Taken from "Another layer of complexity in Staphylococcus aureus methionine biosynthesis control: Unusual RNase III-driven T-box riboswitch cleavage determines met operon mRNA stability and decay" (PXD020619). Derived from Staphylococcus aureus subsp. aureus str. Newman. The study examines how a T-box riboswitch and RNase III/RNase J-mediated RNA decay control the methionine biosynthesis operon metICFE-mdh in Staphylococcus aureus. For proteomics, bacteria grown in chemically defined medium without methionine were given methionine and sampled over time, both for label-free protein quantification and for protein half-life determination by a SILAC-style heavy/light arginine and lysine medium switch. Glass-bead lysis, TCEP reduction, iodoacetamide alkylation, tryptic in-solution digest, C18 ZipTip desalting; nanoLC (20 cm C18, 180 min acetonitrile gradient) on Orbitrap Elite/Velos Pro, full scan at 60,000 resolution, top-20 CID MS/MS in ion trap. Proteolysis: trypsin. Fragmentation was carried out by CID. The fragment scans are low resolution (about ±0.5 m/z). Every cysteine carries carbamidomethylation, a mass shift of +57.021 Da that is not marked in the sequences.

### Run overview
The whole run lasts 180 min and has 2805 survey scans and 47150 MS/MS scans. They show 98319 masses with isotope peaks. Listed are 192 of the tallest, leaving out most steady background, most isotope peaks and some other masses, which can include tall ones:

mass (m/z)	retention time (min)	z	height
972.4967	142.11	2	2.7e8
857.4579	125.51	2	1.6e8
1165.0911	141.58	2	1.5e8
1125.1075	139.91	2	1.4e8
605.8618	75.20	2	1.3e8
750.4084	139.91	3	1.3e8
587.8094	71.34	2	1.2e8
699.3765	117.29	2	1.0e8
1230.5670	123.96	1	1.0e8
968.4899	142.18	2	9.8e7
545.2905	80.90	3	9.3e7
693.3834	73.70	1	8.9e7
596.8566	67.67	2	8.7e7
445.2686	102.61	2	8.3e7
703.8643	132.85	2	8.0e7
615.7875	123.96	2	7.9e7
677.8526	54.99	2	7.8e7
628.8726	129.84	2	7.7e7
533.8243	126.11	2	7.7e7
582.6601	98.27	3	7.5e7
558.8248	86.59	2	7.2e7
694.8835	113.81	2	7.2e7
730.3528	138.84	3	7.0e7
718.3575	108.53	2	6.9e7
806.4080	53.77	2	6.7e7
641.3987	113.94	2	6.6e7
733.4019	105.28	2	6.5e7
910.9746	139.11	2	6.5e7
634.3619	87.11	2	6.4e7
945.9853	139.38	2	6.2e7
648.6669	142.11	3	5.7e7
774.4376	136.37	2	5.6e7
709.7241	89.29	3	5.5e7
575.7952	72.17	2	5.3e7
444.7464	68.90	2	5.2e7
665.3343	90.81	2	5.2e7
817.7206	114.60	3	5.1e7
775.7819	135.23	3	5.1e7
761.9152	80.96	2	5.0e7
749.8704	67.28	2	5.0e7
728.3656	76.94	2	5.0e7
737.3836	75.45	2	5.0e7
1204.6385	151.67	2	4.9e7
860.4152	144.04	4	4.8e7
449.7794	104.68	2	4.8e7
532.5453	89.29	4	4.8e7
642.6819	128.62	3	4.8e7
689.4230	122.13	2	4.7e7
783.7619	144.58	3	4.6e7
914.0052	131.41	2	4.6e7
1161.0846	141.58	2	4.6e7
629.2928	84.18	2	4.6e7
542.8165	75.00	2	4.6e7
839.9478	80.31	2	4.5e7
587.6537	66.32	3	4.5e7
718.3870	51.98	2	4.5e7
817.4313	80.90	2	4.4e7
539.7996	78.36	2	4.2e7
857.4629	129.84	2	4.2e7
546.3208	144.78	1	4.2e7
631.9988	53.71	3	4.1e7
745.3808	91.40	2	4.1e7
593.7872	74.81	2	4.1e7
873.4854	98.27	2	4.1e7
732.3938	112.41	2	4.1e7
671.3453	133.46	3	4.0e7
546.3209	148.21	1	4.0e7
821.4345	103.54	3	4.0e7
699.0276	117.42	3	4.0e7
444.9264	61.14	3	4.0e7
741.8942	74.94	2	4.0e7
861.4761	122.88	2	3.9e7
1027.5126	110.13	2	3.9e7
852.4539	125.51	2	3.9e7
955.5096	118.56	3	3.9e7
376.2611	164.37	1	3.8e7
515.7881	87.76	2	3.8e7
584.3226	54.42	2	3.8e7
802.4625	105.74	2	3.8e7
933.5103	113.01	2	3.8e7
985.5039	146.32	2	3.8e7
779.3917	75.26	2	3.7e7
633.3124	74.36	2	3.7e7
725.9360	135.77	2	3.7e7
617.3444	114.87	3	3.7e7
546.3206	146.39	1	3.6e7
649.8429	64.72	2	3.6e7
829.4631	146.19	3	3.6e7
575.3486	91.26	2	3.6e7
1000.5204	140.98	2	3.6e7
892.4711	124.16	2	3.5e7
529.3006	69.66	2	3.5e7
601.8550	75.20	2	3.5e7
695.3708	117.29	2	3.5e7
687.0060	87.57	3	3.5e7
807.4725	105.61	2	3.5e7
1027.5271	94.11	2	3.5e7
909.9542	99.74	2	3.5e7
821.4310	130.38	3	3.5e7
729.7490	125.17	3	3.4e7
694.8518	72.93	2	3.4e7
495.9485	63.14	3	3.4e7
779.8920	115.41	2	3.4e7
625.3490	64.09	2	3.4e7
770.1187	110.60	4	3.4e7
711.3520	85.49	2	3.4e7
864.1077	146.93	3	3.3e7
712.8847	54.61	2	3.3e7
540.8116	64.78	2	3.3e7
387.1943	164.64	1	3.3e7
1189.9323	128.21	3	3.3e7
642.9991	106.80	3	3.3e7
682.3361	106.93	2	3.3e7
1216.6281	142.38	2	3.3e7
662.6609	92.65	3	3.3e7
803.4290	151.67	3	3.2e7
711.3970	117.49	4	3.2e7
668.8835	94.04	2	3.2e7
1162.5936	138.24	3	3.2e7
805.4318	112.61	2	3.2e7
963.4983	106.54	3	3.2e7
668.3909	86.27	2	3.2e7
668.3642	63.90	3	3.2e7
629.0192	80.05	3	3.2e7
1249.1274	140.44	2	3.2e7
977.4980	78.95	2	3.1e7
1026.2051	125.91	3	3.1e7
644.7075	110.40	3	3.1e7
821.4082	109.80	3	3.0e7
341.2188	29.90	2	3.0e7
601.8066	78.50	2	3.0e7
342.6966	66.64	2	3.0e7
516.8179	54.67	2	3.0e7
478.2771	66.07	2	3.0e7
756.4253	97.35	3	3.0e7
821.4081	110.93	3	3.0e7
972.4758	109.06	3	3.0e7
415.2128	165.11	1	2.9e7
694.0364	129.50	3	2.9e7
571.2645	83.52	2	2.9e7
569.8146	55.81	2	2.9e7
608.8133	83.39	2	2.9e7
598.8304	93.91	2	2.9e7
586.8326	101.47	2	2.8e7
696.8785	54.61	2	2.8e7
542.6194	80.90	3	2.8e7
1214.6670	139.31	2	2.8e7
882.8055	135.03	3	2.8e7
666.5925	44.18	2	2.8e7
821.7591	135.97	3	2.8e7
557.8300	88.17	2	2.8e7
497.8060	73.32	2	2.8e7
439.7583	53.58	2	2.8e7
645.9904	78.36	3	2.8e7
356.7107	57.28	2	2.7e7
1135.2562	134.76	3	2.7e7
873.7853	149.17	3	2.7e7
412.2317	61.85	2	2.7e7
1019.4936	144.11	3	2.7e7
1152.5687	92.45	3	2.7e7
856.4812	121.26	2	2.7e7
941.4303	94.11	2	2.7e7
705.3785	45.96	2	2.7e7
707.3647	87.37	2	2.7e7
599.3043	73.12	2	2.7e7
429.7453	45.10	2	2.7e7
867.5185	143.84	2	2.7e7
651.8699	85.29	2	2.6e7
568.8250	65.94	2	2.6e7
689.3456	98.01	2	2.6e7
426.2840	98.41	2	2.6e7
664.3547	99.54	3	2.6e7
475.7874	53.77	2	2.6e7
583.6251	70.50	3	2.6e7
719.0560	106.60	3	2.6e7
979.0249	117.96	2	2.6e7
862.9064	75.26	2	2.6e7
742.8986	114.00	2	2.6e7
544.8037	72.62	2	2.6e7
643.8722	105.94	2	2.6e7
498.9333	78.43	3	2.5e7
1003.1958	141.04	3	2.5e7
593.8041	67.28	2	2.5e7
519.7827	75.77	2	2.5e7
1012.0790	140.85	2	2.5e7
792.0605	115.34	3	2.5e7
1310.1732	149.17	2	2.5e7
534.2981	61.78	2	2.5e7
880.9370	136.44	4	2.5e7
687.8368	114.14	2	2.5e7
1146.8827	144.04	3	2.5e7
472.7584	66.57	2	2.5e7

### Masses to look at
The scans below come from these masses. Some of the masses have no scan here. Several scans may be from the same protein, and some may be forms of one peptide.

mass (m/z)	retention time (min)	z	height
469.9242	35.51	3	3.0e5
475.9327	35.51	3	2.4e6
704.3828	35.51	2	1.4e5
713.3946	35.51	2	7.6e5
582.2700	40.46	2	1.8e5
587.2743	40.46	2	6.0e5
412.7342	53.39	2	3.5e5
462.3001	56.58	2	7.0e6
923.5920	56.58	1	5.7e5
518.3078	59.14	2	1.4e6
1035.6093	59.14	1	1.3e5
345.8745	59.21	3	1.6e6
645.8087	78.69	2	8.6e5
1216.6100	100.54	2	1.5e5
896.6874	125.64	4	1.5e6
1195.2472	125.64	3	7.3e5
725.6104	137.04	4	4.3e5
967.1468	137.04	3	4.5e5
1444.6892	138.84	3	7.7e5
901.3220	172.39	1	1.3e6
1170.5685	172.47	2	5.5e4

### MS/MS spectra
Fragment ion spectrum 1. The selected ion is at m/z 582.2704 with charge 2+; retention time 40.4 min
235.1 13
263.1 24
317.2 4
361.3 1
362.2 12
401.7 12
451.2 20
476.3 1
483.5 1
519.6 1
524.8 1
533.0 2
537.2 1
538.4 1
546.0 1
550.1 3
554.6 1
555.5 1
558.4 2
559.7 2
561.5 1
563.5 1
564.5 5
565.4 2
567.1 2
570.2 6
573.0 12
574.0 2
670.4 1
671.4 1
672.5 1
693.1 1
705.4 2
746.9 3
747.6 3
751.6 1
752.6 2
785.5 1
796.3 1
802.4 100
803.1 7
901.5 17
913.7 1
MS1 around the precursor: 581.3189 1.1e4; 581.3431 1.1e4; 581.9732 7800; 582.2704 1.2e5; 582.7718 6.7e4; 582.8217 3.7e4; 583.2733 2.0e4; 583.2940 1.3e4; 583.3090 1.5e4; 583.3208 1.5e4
Interpreted peaks: y(7) 802.4; y(7)++ 401.7; y(8) +V 901.5; y(8)++ 451.2; b(2) +VY 263.1; b(3) +V 362.2; a(2) 235.1
Possible identities:
1) VYVPNDDEGR (99%)

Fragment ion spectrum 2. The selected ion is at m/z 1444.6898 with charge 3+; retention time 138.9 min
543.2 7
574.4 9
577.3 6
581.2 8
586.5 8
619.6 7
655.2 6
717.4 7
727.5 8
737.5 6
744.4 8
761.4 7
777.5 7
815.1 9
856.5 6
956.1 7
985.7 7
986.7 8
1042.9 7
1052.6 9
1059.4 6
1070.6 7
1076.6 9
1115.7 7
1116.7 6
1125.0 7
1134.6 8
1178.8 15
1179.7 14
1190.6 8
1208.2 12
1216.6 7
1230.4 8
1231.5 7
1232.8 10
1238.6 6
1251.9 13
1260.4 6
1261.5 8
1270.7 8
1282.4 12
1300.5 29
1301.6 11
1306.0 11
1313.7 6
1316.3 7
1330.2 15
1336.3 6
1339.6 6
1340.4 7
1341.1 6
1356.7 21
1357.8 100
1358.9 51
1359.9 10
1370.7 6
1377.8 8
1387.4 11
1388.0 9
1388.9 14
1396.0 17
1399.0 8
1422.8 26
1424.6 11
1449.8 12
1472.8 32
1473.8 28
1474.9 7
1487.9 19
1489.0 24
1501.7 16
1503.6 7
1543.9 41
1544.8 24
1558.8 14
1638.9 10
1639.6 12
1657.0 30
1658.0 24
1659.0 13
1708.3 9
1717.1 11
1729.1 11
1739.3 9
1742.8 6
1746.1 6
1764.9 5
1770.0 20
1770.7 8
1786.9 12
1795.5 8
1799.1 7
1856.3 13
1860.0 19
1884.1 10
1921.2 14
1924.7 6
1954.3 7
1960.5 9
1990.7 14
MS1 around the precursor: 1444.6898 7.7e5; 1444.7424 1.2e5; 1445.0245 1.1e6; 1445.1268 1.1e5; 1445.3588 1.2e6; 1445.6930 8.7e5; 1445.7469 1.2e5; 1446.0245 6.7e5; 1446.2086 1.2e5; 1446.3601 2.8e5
Interpreted peaks: y(9) 985.7; y(13) 1357.8; y(14) +D 1472.8; y(15) +A 1543.9; y(16) +L 1657.0; y(17) +I 1770.0; y(26)++ 1388.0; b(12) 1388.9; b(13) +V 1487.9; b(13)++ 744.4; b(14) +A 1558.8; b(23)++ 1282.4; b(32)++ 1739.3; b(33)++ +L 1795.5; b(36)++ +GEM 1954.3; y(16)-H2O 1638.9; b(12)-H2O 1370.7; y(13) iso1 1358.9; y(14) iso1 1473.8; y(15) iso1 1544.8
Possible identities:
1) SNSGTCYNQR(+10.01)PIVAVGDVVEYNEILADGPSMELGEMALGR(+10.01) (90%)

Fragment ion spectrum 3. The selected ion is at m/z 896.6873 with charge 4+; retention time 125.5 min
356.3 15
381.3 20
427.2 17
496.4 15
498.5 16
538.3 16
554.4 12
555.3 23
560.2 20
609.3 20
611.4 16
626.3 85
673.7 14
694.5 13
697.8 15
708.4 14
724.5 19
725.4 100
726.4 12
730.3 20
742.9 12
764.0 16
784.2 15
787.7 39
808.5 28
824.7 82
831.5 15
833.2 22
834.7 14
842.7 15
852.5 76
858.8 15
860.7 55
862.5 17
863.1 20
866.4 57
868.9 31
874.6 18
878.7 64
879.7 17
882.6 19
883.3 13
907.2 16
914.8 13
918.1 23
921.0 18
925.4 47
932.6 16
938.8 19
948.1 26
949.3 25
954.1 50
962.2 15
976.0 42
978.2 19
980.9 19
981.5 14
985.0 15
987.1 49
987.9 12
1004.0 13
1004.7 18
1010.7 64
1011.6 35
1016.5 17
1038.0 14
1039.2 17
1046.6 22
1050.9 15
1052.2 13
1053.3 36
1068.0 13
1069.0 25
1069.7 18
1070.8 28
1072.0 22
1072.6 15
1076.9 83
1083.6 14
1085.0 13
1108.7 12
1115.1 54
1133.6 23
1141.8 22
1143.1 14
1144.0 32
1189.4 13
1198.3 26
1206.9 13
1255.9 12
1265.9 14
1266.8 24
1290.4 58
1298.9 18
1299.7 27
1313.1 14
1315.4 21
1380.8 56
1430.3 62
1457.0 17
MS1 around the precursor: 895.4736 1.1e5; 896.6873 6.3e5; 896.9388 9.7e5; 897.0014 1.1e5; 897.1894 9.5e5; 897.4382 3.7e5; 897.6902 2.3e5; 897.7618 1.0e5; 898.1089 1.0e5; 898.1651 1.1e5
Interpreted peaks: y(3) +NSK(+8.01) 356.3; y(4) +A 427.2; y(5) +Q 555.3; y(6) +A 626.3; y(7) +V 725.4; y(8) +V 824.7; y(13)++ 724.5; b(14)++ 787.7; b(15)++ +Y 868.9; b(16)++ +L 925.4; b(17)++ +T 976.0; b(19)++ +AD 1069.0; b(20)++ +E 1133.6; b(21)++ +E 1198.3; b(22)++ +D 1255.9; b(24)++ +SY 1380.8; b(25)++ +V 1430.3; b(25)+++ 954.1; b(26)+++ +V 987.1; b(27)+++ +A 1010.7; b(28)+++ +Q 1053.3; b(29)+++ +A 1076.9; b(30)+++ +N 1115.1; y(7)-NH3 708.4; b(23)-H2O++ 1290.4; b(11)++ or y(6)-NH3 609.3; y(7) iso1 726.4
Possible identities:
1) K(+8.01)VDLDTHAITDQIDYLTADEEDSYVVAQANSK(+8.01) (99%)

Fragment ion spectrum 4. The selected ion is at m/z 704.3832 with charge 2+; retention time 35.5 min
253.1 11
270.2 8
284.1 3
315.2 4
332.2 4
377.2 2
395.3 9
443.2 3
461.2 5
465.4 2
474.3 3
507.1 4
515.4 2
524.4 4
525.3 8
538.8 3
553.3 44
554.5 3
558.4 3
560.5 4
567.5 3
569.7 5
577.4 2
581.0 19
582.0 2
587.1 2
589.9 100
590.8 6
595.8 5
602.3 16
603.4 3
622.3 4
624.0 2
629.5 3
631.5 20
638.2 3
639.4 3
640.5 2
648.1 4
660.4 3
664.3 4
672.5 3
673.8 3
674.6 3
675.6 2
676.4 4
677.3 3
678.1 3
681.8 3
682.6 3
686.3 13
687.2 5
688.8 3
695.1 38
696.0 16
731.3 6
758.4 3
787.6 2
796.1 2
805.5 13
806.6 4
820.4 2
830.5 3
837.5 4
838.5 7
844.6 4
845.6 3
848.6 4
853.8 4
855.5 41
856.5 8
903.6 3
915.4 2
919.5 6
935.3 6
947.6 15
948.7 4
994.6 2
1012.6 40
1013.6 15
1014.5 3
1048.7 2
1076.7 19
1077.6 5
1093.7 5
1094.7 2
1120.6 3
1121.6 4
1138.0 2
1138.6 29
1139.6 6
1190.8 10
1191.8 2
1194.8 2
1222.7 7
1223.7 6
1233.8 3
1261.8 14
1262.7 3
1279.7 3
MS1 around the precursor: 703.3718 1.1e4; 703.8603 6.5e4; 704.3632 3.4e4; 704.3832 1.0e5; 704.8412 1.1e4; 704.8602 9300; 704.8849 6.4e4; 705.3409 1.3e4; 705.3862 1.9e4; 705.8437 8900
Interpreted peaks: y(3) +NAK 332.2; y(4) +E 461.2; y(5) +V 560.5; y(7) +PT 758.4; y(8) +P 855.5; y(11) +PGE 1138.6; b(2) +LR 270.2; b(5) +PGE 553.3; b(8) +PPT 848.6; b(9) +V 947.6; b(10) +E 1076.7; b(11) +N 1190.8; b(12) +A 1261.8; b(12)++ 631.5; y(8)-H2O 837.5; y(8)-NH3 838.5; y(11)-H2O 1120.6; y(11)-NH3 1121.6; b(2)-NH3 253.1; b(8)-H2O 830.5; a(5) 525.3; precursor-H2O++ 695.1; b(5) iso1 554.5; y(8) iso1 856.5; b(9) iso1 948.7; b(10) iso1 1077.6; y(11) iso1 1139.6; b(11) iso1 1191.8; b(12) iso1 1262.7
Possible identities:
1) LRPGEPPTVENAK (99%)

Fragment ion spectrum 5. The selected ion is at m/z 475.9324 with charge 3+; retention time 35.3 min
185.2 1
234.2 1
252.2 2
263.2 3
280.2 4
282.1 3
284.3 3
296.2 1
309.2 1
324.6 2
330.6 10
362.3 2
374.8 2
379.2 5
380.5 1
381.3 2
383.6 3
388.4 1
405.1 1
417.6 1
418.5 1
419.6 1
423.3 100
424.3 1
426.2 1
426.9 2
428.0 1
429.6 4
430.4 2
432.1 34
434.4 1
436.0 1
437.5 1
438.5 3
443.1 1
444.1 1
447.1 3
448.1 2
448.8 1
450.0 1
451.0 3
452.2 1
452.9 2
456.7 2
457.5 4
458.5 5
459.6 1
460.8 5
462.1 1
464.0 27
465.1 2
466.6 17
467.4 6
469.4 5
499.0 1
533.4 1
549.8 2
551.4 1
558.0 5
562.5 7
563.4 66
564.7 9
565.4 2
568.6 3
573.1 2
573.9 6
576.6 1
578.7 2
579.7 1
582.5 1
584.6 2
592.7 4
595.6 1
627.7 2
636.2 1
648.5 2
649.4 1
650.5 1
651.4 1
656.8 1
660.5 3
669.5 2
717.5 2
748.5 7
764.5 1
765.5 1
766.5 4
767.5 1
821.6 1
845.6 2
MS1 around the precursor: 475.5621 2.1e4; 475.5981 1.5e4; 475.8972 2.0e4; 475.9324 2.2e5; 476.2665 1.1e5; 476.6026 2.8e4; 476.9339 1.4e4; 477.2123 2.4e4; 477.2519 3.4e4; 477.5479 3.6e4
Interpreted peaks: y(4) 469.4; y(5) +V 568.6; y(7) +PT 766.5; y(8)++ +P 432.1; y(11)++ +PGE 573.9; b(2) +LR(+10.01) 280.2; b(5) +PGE 563.4; b(6) +P 660.5; b(6)++ 330.6; b(7)++ +P 379.2; y(8)-H2O++ 423.3; y(11)-H2O++ 564.7; b(2)-NH3 263.2; y(7) iso1 767.5
Possible identities:
1) LR(+10.01)PGEPPTVENAK(+8.01) (99%)

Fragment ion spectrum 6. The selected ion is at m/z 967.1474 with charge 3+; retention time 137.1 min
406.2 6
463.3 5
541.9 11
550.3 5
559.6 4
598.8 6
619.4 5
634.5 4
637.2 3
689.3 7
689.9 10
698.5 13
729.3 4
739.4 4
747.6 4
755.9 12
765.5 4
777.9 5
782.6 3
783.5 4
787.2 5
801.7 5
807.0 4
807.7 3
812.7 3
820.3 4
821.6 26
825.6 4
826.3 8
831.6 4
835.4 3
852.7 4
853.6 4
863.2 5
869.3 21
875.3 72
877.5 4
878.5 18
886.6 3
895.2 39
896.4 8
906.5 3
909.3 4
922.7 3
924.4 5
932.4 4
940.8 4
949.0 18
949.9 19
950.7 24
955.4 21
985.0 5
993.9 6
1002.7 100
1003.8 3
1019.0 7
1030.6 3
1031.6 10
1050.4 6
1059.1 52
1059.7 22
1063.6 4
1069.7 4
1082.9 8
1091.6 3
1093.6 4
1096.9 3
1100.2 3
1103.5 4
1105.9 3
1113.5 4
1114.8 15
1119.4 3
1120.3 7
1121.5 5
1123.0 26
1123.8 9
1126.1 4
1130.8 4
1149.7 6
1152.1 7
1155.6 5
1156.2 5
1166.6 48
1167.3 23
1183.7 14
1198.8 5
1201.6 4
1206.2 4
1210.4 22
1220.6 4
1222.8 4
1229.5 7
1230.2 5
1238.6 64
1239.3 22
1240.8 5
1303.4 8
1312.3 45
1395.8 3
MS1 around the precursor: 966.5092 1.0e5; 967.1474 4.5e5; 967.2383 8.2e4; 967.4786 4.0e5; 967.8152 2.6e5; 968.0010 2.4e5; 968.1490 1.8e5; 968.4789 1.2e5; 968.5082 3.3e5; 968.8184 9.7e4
Interpreted peaks: y(9)++ 541.9; y(12) +QAN 1395.8; y(12)++ 698.5; y(13)++ +D 755.9; y(14)++ +M 821.6; y(15)++ +F 895.2; y(17)++ +SQ 1002.7; y(18)++ +L 1059.1; y(19)++ +Q 1123.0; y(20)++ +S 1166.6; y(21)++ +S 1210.4; y(22)++ +G 1238.6; y(23)++ +F 1312.3; y(23)+++ 875.3; b(8) 896.4; y(23)-H2O++ 1303.4; b(3)-H2O 406.2; b(8)-H2O 878.5; b(17)-H2O++ 949.0; a(9) 955.4; b(20)++ or y(19)-NH3++ 1114.8
Possible identities:
1) EFFGSSQLSQFMDQANPLAELTHK(+8.01)R(+10.01) (99%)

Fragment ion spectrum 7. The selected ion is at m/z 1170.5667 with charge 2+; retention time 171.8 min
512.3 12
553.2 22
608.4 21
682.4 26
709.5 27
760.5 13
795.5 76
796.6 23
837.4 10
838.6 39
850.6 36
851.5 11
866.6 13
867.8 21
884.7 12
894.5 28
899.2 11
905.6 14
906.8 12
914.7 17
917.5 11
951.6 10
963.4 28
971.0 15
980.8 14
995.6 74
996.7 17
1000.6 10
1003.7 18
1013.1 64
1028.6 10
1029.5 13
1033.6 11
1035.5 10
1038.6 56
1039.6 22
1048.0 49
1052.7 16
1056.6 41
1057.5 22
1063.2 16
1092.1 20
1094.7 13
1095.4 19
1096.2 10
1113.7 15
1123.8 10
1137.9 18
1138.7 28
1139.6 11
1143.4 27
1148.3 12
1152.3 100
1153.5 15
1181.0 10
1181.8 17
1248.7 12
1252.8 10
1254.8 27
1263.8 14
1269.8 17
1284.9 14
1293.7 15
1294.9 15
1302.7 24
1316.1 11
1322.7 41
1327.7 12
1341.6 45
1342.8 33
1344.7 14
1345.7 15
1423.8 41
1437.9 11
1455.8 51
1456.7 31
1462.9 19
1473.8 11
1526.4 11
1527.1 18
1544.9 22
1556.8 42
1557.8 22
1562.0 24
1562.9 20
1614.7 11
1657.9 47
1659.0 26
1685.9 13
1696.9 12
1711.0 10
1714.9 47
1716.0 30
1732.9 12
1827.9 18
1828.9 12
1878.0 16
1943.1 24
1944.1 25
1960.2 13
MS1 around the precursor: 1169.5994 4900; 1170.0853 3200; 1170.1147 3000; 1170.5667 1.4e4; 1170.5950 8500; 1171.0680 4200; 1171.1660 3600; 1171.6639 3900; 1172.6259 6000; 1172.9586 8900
Interpreted peaks: y(5) 709.5; y(6) +E 838.6; y(7) +L 951.6; y(8) +S 1038.6; y(11) +GNL 1322.7; y(12) +T 1423.8; y(14) +DF 1685.9; y(17)++ +PIE 1013.1; y(18)++ +S 1056.6; b(8) 917.5; b(12) 1302.7; b(17) 1878.0; y(10)-NH3 1248.7; b(9)-H2O 1000.6; y(8) iso1 1039.6
Possible identities:
1) DISPIEDFTGNLSLEFVDYR(+10.01) (99%)

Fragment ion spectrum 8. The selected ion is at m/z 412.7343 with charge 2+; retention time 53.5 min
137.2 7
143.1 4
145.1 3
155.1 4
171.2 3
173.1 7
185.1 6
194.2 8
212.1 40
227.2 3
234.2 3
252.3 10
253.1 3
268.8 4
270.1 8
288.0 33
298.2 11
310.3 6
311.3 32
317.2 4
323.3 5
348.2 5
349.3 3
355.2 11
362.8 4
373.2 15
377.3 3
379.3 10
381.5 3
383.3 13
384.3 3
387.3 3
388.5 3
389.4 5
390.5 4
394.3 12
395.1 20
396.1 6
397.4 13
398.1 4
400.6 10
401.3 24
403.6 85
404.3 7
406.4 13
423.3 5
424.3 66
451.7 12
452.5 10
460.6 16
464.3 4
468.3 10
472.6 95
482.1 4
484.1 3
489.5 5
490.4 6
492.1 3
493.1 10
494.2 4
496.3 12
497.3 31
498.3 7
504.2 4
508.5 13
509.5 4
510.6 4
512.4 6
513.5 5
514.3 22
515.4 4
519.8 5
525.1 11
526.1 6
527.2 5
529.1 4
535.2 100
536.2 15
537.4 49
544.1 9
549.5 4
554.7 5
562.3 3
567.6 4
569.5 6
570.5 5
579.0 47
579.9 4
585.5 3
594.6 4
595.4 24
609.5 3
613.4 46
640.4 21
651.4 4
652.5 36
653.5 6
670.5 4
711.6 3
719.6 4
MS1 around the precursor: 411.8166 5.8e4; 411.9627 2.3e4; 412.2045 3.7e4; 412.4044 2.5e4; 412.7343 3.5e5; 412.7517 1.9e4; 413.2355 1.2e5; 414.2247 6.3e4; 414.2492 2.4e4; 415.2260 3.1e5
Interpreted peaks: y(2) +GK(+8.01) 212.1; y(3) +V 311.3; y(4) +L 424.3; y(5) +I 537.4; y(6) +D 652.5; b(2) +DG 173.1; b(3) +D 288.0; b(4) +I 401.3; b(5) +L 514.3; b(6) +V 613.4; y(1)-H2O 137.2; y(2)-H2O 194.2; b(3)-H2O 270.1; b(4)-H2O 383.3; b(5)-H2O 496.3; b(6)-H2O 595.4; a(2) 145.1; a(4) 373.2; precursor-H2O++ 403.6; b(4)-H2O iso1 384.3; b(5) iso1 515.4; y(6) iso1 653.5
Possible identities:
1) DGDILVGK(+8.01) (99%)

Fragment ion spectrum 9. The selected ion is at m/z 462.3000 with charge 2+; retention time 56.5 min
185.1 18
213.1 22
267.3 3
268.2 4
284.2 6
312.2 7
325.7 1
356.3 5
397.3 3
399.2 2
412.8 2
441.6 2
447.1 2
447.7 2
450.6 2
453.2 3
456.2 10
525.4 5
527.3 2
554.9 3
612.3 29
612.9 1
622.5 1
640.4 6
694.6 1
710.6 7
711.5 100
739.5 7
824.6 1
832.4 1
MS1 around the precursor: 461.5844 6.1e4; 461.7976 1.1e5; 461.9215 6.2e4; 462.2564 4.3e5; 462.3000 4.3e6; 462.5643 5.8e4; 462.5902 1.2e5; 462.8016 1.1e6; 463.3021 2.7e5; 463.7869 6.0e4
Interpreted peaks: y(1) +R(+10.01) 185.1; y(3) +LV 397.3; y(4) +Q 525.4; y(5) +S 612.3; y(6) +V 711.5; y(6)++ 356.3; b(2) +VI 213.1; b(3) +V 312.2; b(4) +S 399.2; b(5) +Q 527.3; b(6) +L 640.4; b(7) +V 739.5; y(2)-NH3 267.3
Possible identities:
1) VIVSQLVR(+10.01) (99%)

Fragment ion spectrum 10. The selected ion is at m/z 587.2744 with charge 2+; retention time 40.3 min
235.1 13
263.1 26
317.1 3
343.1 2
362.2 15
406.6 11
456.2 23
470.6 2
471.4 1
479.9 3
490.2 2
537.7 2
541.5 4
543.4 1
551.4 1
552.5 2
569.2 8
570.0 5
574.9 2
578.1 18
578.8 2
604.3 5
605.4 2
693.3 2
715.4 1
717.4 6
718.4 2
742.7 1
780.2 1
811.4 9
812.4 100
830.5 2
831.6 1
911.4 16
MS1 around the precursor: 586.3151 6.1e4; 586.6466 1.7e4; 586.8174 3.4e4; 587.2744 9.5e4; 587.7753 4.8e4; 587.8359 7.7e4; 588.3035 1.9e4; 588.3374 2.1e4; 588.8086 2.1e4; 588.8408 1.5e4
Against scan 1, the neutral mass is about 10.01 Da heavier. The peaks in common include that scan's b(2) and b(3). Moved by the same mass, divided by the ion's charge: scan 1's y(7) to 812.4, y(7)++ to 406.6, y(8) to 911.4, y(8)++ to 456.2.
Interpreted peaks: y(7) 812.4; y(7)++ 406.6; y(8) +V 911.4; y(8)++ 456.2; y(9)++ +Y 537.7; b(2) +VY 263.1; b(3) +V 362.2; a(2) 235.1; precursor-H2O++ 578.1
Possible identities:
1) VYVPNDDEGR(+10.01) (80%)
2) something unlisted (20%)

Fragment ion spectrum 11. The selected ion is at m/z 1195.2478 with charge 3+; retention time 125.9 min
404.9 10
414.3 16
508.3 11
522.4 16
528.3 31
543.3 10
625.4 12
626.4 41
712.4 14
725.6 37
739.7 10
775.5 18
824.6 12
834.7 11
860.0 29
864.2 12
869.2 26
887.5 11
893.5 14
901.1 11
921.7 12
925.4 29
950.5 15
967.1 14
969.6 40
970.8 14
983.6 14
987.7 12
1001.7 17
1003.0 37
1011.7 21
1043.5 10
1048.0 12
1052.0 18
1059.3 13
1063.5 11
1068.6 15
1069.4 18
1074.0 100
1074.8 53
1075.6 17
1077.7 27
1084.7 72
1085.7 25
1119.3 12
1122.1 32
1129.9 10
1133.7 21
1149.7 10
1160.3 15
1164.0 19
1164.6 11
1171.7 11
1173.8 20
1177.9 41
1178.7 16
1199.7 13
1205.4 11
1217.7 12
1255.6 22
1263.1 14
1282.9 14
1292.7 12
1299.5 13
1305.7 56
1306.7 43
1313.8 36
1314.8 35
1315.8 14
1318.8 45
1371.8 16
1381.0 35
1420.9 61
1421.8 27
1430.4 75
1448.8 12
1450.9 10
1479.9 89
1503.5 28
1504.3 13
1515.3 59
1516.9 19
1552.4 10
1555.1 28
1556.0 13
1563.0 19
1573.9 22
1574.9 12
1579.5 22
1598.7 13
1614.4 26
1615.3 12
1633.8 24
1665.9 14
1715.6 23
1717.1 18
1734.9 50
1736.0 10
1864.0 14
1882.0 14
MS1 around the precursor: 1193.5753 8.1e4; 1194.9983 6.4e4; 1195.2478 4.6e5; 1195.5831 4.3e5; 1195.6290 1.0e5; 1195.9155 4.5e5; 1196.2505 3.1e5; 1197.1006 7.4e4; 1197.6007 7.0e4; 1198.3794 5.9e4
The same neutral mass as scan 3, at another charge and at about the same time. The peaks in common include scan 3's b(15)++, b(19)++, b(20)++, b(24)++, b(25)++, y(6), y(7) and y(8).
Interpreted peaks: y(6) 626.4; y(7) +V 725.6; y(8) +V 824.6; y(9) +Y 987.7; y(10) +S 1074.8; y(12) +ED 1318.8; y(14) +DE 1563.0; y(15) +A 1633.8; y(16) +T 1734.9; y(19)++ +DYL 1063.5; y(27)++ 1503.5; b(9) 1001.7; b(11) +TD 1217.7; b(14) +QID 1573.9; b(15)++ +Y 869.2; b(18)++ +LTA 1011.7; b(19)++ +D 1069.4; b(20)++ +E 1133.7; b(23)++ +EDS 1299.5; b(24)++ +Y 1381.0; b(25)++ +V 1430.4; b(26)++ +V 1479.9; b(27)++ +A 1515.3; b(28)++ +Q 1579.5; y(11)-H2O 1171.7; b(9)-H2O 983.6; b(10)-H2O 1084.7; b(24)-H2O++ 1371.8; b(31)++ or y(31)-H2O++ 1715.6; y(10) iso1 1075.6; b(14) iso1 1574.9; y(16) iso1 1736.0
Possible identities:
1) K(+8.01)VDLDTHAITDQIDYLTADEEDSYVVAQANSK(+8.01) (99%)

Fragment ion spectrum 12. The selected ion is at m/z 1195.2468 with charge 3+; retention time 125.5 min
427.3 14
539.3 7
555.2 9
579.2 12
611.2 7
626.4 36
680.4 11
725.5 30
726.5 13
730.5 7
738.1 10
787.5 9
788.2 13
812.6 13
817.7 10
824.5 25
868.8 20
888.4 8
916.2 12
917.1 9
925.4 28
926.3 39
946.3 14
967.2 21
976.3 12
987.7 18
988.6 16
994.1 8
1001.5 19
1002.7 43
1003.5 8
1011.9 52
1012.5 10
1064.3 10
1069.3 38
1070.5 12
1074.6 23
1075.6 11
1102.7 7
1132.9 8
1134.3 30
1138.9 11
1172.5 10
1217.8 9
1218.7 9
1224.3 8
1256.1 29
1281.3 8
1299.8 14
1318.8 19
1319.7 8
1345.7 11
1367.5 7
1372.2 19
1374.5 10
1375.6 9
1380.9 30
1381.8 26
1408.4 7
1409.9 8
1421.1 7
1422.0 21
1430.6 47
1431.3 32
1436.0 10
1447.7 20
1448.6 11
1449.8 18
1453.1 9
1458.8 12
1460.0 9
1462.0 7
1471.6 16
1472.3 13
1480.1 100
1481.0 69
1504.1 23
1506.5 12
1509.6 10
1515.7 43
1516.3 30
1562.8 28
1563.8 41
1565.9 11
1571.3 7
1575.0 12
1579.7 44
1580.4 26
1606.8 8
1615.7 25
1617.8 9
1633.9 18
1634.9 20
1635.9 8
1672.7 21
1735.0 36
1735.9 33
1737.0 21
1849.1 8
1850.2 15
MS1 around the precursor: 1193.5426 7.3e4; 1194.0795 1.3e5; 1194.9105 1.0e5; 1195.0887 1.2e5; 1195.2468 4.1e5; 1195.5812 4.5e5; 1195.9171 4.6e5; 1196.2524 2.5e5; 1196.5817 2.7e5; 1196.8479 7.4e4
Same neutral mass as scan 3, in a different charge state and at about the same time. The peaks in common include that scan's b(17)++, b(19)++, b(24)++, b(25)++, y(4), y(6), y(7) and y(8).
Interpreted peaks: y(4) 427.3; y(6) +AQ 626.4; y(7) +V 725.5; y(8) +V 824.5; y(9) +Y 987.7; y(10) +S 1074.6; y(12) +ED 1318.8; y(13) +E 1447.7; y(14) +D 1562.8; y(15) +A 1633.9; y(16) +T 1735.0; y(26)++ 1453.1; b(6) 680.4; b(8) +HA 888.4; b(9) +I 1001.5; b(10) +T 1102.7; b(11) +D 1217.8; b(12) +Q 1345.7; b(13) +I 1458.8; b(14)++ +D 787.5; b(17)++ +YLT 976.3; b(18)++ +A 1011.9; b(19)++ +D 1069.3; b(24)++ 1380.9; b(25)++ +V 1430.6; b(26)++ +V 1480.1; b(27)++ +A 1515.7; b(28)++ +Q 1579.7; b(17)-H2O++ 967.2; b(25)-H2O++ 1421.1; b(27)-H2O++ 1506.5; y(15)++ or b(7) 817.7; y(27)+++ or b(18)-H2O++ 1002.7; y(7) iso1 726.5; y(10) iso1 1075.6; y(12) iso1 1319.7; y(13) iso1 1448.6; b(13) iso1 1460.0; y(15) iso1 1634.9; y(16) iso1 1735.9
Possible identities:
1) K(+8.01)VDLDTHAITDQIDYLTADEEDSYVVAQANSK(+8.01) (99%)

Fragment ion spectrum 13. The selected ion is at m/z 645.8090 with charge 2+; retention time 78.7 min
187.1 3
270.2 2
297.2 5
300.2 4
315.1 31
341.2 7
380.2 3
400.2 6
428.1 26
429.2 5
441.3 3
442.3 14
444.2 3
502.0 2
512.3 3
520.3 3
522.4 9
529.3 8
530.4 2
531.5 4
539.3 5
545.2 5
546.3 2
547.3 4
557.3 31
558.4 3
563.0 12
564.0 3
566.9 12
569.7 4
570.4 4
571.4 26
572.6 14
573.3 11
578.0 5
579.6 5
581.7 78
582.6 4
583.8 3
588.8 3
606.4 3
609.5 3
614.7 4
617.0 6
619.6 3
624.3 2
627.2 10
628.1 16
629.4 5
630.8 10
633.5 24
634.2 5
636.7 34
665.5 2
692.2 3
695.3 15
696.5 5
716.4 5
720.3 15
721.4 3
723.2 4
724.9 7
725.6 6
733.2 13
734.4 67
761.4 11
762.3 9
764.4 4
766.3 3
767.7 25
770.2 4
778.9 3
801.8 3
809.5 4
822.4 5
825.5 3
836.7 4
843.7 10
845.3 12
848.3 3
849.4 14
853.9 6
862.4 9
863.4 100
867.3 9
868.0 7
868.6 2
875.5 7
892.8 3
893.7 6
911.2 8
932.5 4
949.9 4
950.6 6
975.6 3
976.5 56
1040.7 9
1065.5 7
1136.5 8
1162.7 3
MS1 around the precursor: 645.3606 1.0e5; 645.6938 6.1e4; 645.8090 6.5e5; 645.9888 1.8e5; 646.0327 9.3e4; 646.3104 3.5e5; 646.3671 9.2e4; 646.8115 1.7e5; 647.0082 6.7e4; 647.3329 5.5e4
Interpreted peaks: y(3) +DAK(+8.01) 341.2; y(4) +T 442.3; y(5) +E 571.4; y(6) +Y 734.4; y(7) +E 863.4; y(8) +L 976.5; y(9)++ +W 581.7; b(3) +GAW 315.1; b(5) +LE 557.3; b(6) +Y 720.3; b(7) +E 849.4; b(8) +T 950.6; b(9) +D 1065.5; b(10) +A 1136.5; y(6)-H2O 716.4; y(7)-H2O 845.3; b(3)-H2O 297.2; b(5)-H2O 539.3; a(4) 400.2; a(5) 529.3; precursor-H2O++ 636.7; b(5) iso1 558.4; b(6) iso1 721.4
Possible identities:
1) GAWLEYETDAK(+8.01) (99%)

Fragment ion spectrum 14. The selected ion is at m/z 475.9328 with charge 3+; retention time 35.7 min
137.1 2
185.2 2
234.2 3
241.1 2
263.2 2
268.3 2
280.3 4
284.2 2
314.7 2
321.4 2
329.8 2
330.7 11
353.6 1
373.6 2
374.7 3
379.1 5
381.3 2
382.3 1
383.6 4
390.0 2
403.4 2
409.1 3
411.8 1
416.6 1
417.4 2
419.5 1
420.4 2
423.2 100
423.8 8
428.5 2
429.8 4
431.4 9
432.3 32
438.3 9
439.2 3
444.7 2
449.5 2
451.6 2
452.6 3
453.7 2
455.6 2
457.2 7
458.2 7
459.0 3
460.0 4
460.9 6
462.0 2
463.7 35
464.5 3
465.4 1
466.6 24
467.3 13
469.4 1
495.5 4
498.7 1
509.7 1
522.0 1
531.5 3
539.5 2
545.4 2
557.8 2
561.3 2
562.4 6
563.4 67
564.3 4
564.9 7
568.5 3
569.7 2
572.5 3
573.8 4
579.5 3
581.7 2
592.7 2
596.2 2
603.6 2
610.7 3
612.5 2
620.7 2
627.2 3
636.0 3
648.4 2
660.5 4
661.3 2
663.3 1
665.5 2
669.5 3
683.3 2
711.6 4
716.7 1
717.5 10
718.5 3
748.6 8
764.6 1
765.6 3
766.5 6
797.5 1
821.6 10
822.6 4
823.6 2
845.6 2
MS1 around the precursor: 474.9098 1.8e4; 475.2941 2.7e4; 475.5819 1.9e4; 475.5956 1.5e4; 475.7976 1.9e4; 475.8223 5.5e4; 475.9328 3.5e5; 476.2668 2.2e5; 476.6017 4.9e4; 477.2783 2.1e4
Same precursor as scan 5 and at about the same time. Recurring here: scan 5's b(2), b(5), b(6), b(6)++, y(7), y(8)++ and y(11)++.
Interpreted peaks: y(6) 669.5; y(7) +P 766.5; y(8)++ +P 432.3; y(11)++ +PGE 573.8; y(12)+++ +R(+10.01) 438.3; b(2) +LR(+10.01) 280.3; b(5) +PGE 563.4; b(6) +P 660.5; b(6)++ 330.7; b(8)++ +PT 429.8; y(7)-H2O 748.6; y(8)-H2O++ 423.2; b(5) iso1 564.3; b(6) iso1 661.3
Possible identities:
1) LR(+10.01)PGEPPTVENAK(+8.01) (99%)

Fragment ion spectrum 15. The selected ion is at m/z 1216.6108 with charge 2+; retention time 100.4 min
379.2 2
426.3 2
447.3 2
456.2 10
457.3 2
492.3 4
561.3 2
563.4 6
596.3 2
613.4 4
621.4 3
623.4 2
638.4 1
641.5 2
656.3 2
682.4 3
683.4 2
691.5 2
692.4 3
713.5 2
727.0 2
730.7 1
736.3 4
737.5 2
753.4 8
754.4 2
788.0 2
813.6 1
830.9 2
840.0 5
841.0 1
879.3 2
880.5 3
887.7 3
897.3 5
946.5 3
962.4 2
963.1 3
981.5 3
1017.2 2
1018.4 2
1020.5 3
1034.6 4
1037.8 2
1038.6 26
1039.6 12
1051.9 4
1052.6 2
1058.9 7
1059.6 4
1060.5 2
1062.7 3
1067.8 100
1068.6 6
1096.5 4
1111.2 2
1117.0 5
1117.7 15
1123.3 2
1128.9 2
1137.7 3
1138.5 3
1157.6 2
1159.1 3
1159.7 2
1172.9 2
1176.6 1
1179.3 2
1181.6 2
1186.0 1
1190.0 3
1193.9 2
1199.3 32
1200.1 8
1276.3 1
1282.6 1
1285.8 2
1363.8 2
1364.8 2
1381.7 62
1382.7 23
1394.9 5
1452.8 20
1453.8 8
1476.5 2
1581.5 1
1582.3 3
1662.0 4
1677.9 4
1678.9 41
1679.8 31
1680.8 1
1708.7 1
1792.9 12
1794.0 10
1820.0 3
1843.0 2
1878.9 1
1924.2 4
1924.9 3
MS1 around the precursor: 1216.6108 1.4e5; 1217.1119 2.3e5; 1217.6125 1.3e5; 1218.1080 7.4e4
Interpreted peaks: y(4) 426.3; y(5) +H 563.4; y(6) +E 692.4; y(8) +GM 880.5; y(9) +T 981.5; y(10) +G 1038.6; y(11) +V 1137.7; y(13) +PF 1381.7; y(13)++ 691.5; y(14) +A 1452.8; y(16) +PE 1678.9; y(16)++ 840.0; y(17) +N 1792.9; y(20)++ +PLM 1067.8; y(21)++ +V 1117.0; b(13) 1394.9; y(10)-H2O 1020.5; b(4)-NH3 379.2; b(5)-NH3 492.3; b(6)-NH3 623.4; b(7)-H2O 736.3; b(10)-NH3 1034.6; y(10) iso1 1039.6; y(11) iso1 1138.5; y(13) iso1 1382.7; y(14) iso1 1453.8; y(16) iso1 1679.8; y(17) iso1 1794.0
Possible identities:
1) QAVPLMNPEAPFVGTGMEHVAAR(+10.01) (99%)

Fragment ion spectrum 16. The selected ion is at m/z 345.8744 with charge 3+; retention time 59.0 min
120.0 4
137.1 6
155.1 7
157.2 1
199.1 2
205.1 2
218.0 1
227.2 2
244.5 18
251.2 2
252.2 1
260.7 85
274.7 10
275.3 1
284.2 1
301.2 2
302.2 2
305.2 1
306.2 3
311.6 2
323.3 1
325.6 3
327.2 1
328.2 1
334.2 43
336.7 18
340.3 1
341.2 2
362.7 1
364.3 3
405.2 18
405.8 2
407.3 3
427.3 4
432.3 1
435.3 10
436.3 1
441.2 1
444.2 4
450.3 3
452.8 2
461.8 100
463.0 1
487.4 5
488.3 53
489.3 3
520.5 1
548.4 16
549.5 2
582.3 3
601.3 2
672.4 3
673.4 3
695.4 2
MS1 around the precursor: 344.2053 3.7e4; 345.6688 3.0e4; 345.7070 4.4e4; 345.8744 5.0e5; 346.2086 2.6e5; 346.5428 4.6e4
Interpreted peaks: y(1) +K(+8.01) 155.1; y(3) +GE 341.2; y(4) +F 488.3; y(4)++ 244.5; y(6) +AI 672.4; y(6)++ 336.7; y(7)++ +H 405.2; y(8)++ +L 461.8; b(3) +LLH 364.3; b(4) +A 435.3; b(5) +I 548.4; b(5)++ 274.7; a(2) 199.1; imm(F) 120.0; b(4) iso1 436.3; y(4) iso1 489.3; b(5) iso1 549.5
Possible identities:
1) LLHAIFGEK(+8.01) (99%)

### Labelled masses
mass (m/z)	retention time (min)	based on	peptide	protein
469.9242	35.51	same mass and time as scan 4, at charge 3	LRPGEPPTVENAK	rpoB
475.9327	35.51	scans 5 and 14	LR(+10.01)PGEPPTVENAK(+8.01)	rpoB
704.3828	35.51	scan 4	LRPGEPPTVENAK	rpoB
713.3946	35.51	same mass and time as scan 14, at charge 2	LR(+10.01)PGEPPTVENAK(+8.01)	rpoB
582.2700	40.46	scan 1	VYVPNDDEGR	rpoB
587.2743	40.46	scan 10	VYVPNDDEGR(+10.01) (uncertain)	rpoB, if the peptide is right
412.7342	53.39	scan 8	DGDILVGK(+8.01)	rpoB
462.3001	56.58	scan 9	VIVSQLVR(+10.01)	rpoB
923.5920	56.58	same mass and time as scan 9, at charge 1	VIVSQLVR(+10.01)	rpoB
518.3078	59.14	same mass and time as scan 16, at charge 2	LLHAIFGEK(+8.01)	rpoB
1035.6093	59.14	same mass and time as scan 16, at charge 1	LLHAIFGEK(+8.01)	rpoB
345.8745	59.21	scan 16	LLHAIFGEK(+8.01)	rpoB
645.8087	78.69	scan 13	GAWLEYETDAK(+8.01)	rpoB
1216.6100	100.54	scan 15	QAVPLMNPEAPFVGTGMEHVAAR(+10.01)	rpoB
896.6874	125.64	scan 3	K(+8.01)VDLDTHAITDQIDYLTADEEDSYVVAQANSK(+8.01)	rpoB
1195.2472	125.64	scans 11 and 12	K(+8.01)VDLDTHAITDQIDYLTADEEDSYVVAQANSK(+8.01)	rpoB
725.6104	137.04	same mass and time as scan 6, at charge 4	EFFGSSQLSQFMDQANPLAELTHK(+8.01)R(+10.01)	rpoB
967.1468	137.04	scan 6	EFFGSSQLSQFMDQANPLAELTHK(+8.01)R(+10.01)	rpoB
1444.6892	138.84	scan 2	SNSGTCYNQR(+10.01)PIVAVGDVVEYNEILADGPSMELGEMALGR(+10.01)	rpoB
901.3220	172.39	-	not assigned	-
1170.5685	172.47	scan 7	DISPIEDFTGNLSLEFVDYR(+10.01)	rpoB

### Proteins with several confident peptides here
- Scans 1, 2, 3, 4, 5, 6, 7, 8, 9, 11, 12, 13, 14, 15 and 16: 11 peptides of DNA-directed RNA polymerase subunit beta (rpoB, A6QEJ4). These scans cover residues 51-70, 133-140, 167-177, 240-252, 349-358, 459-483, 548-579, 645-667, 717-756, 837-844 and 859-867 of its 1183 residues. Scan 10 may belong here too.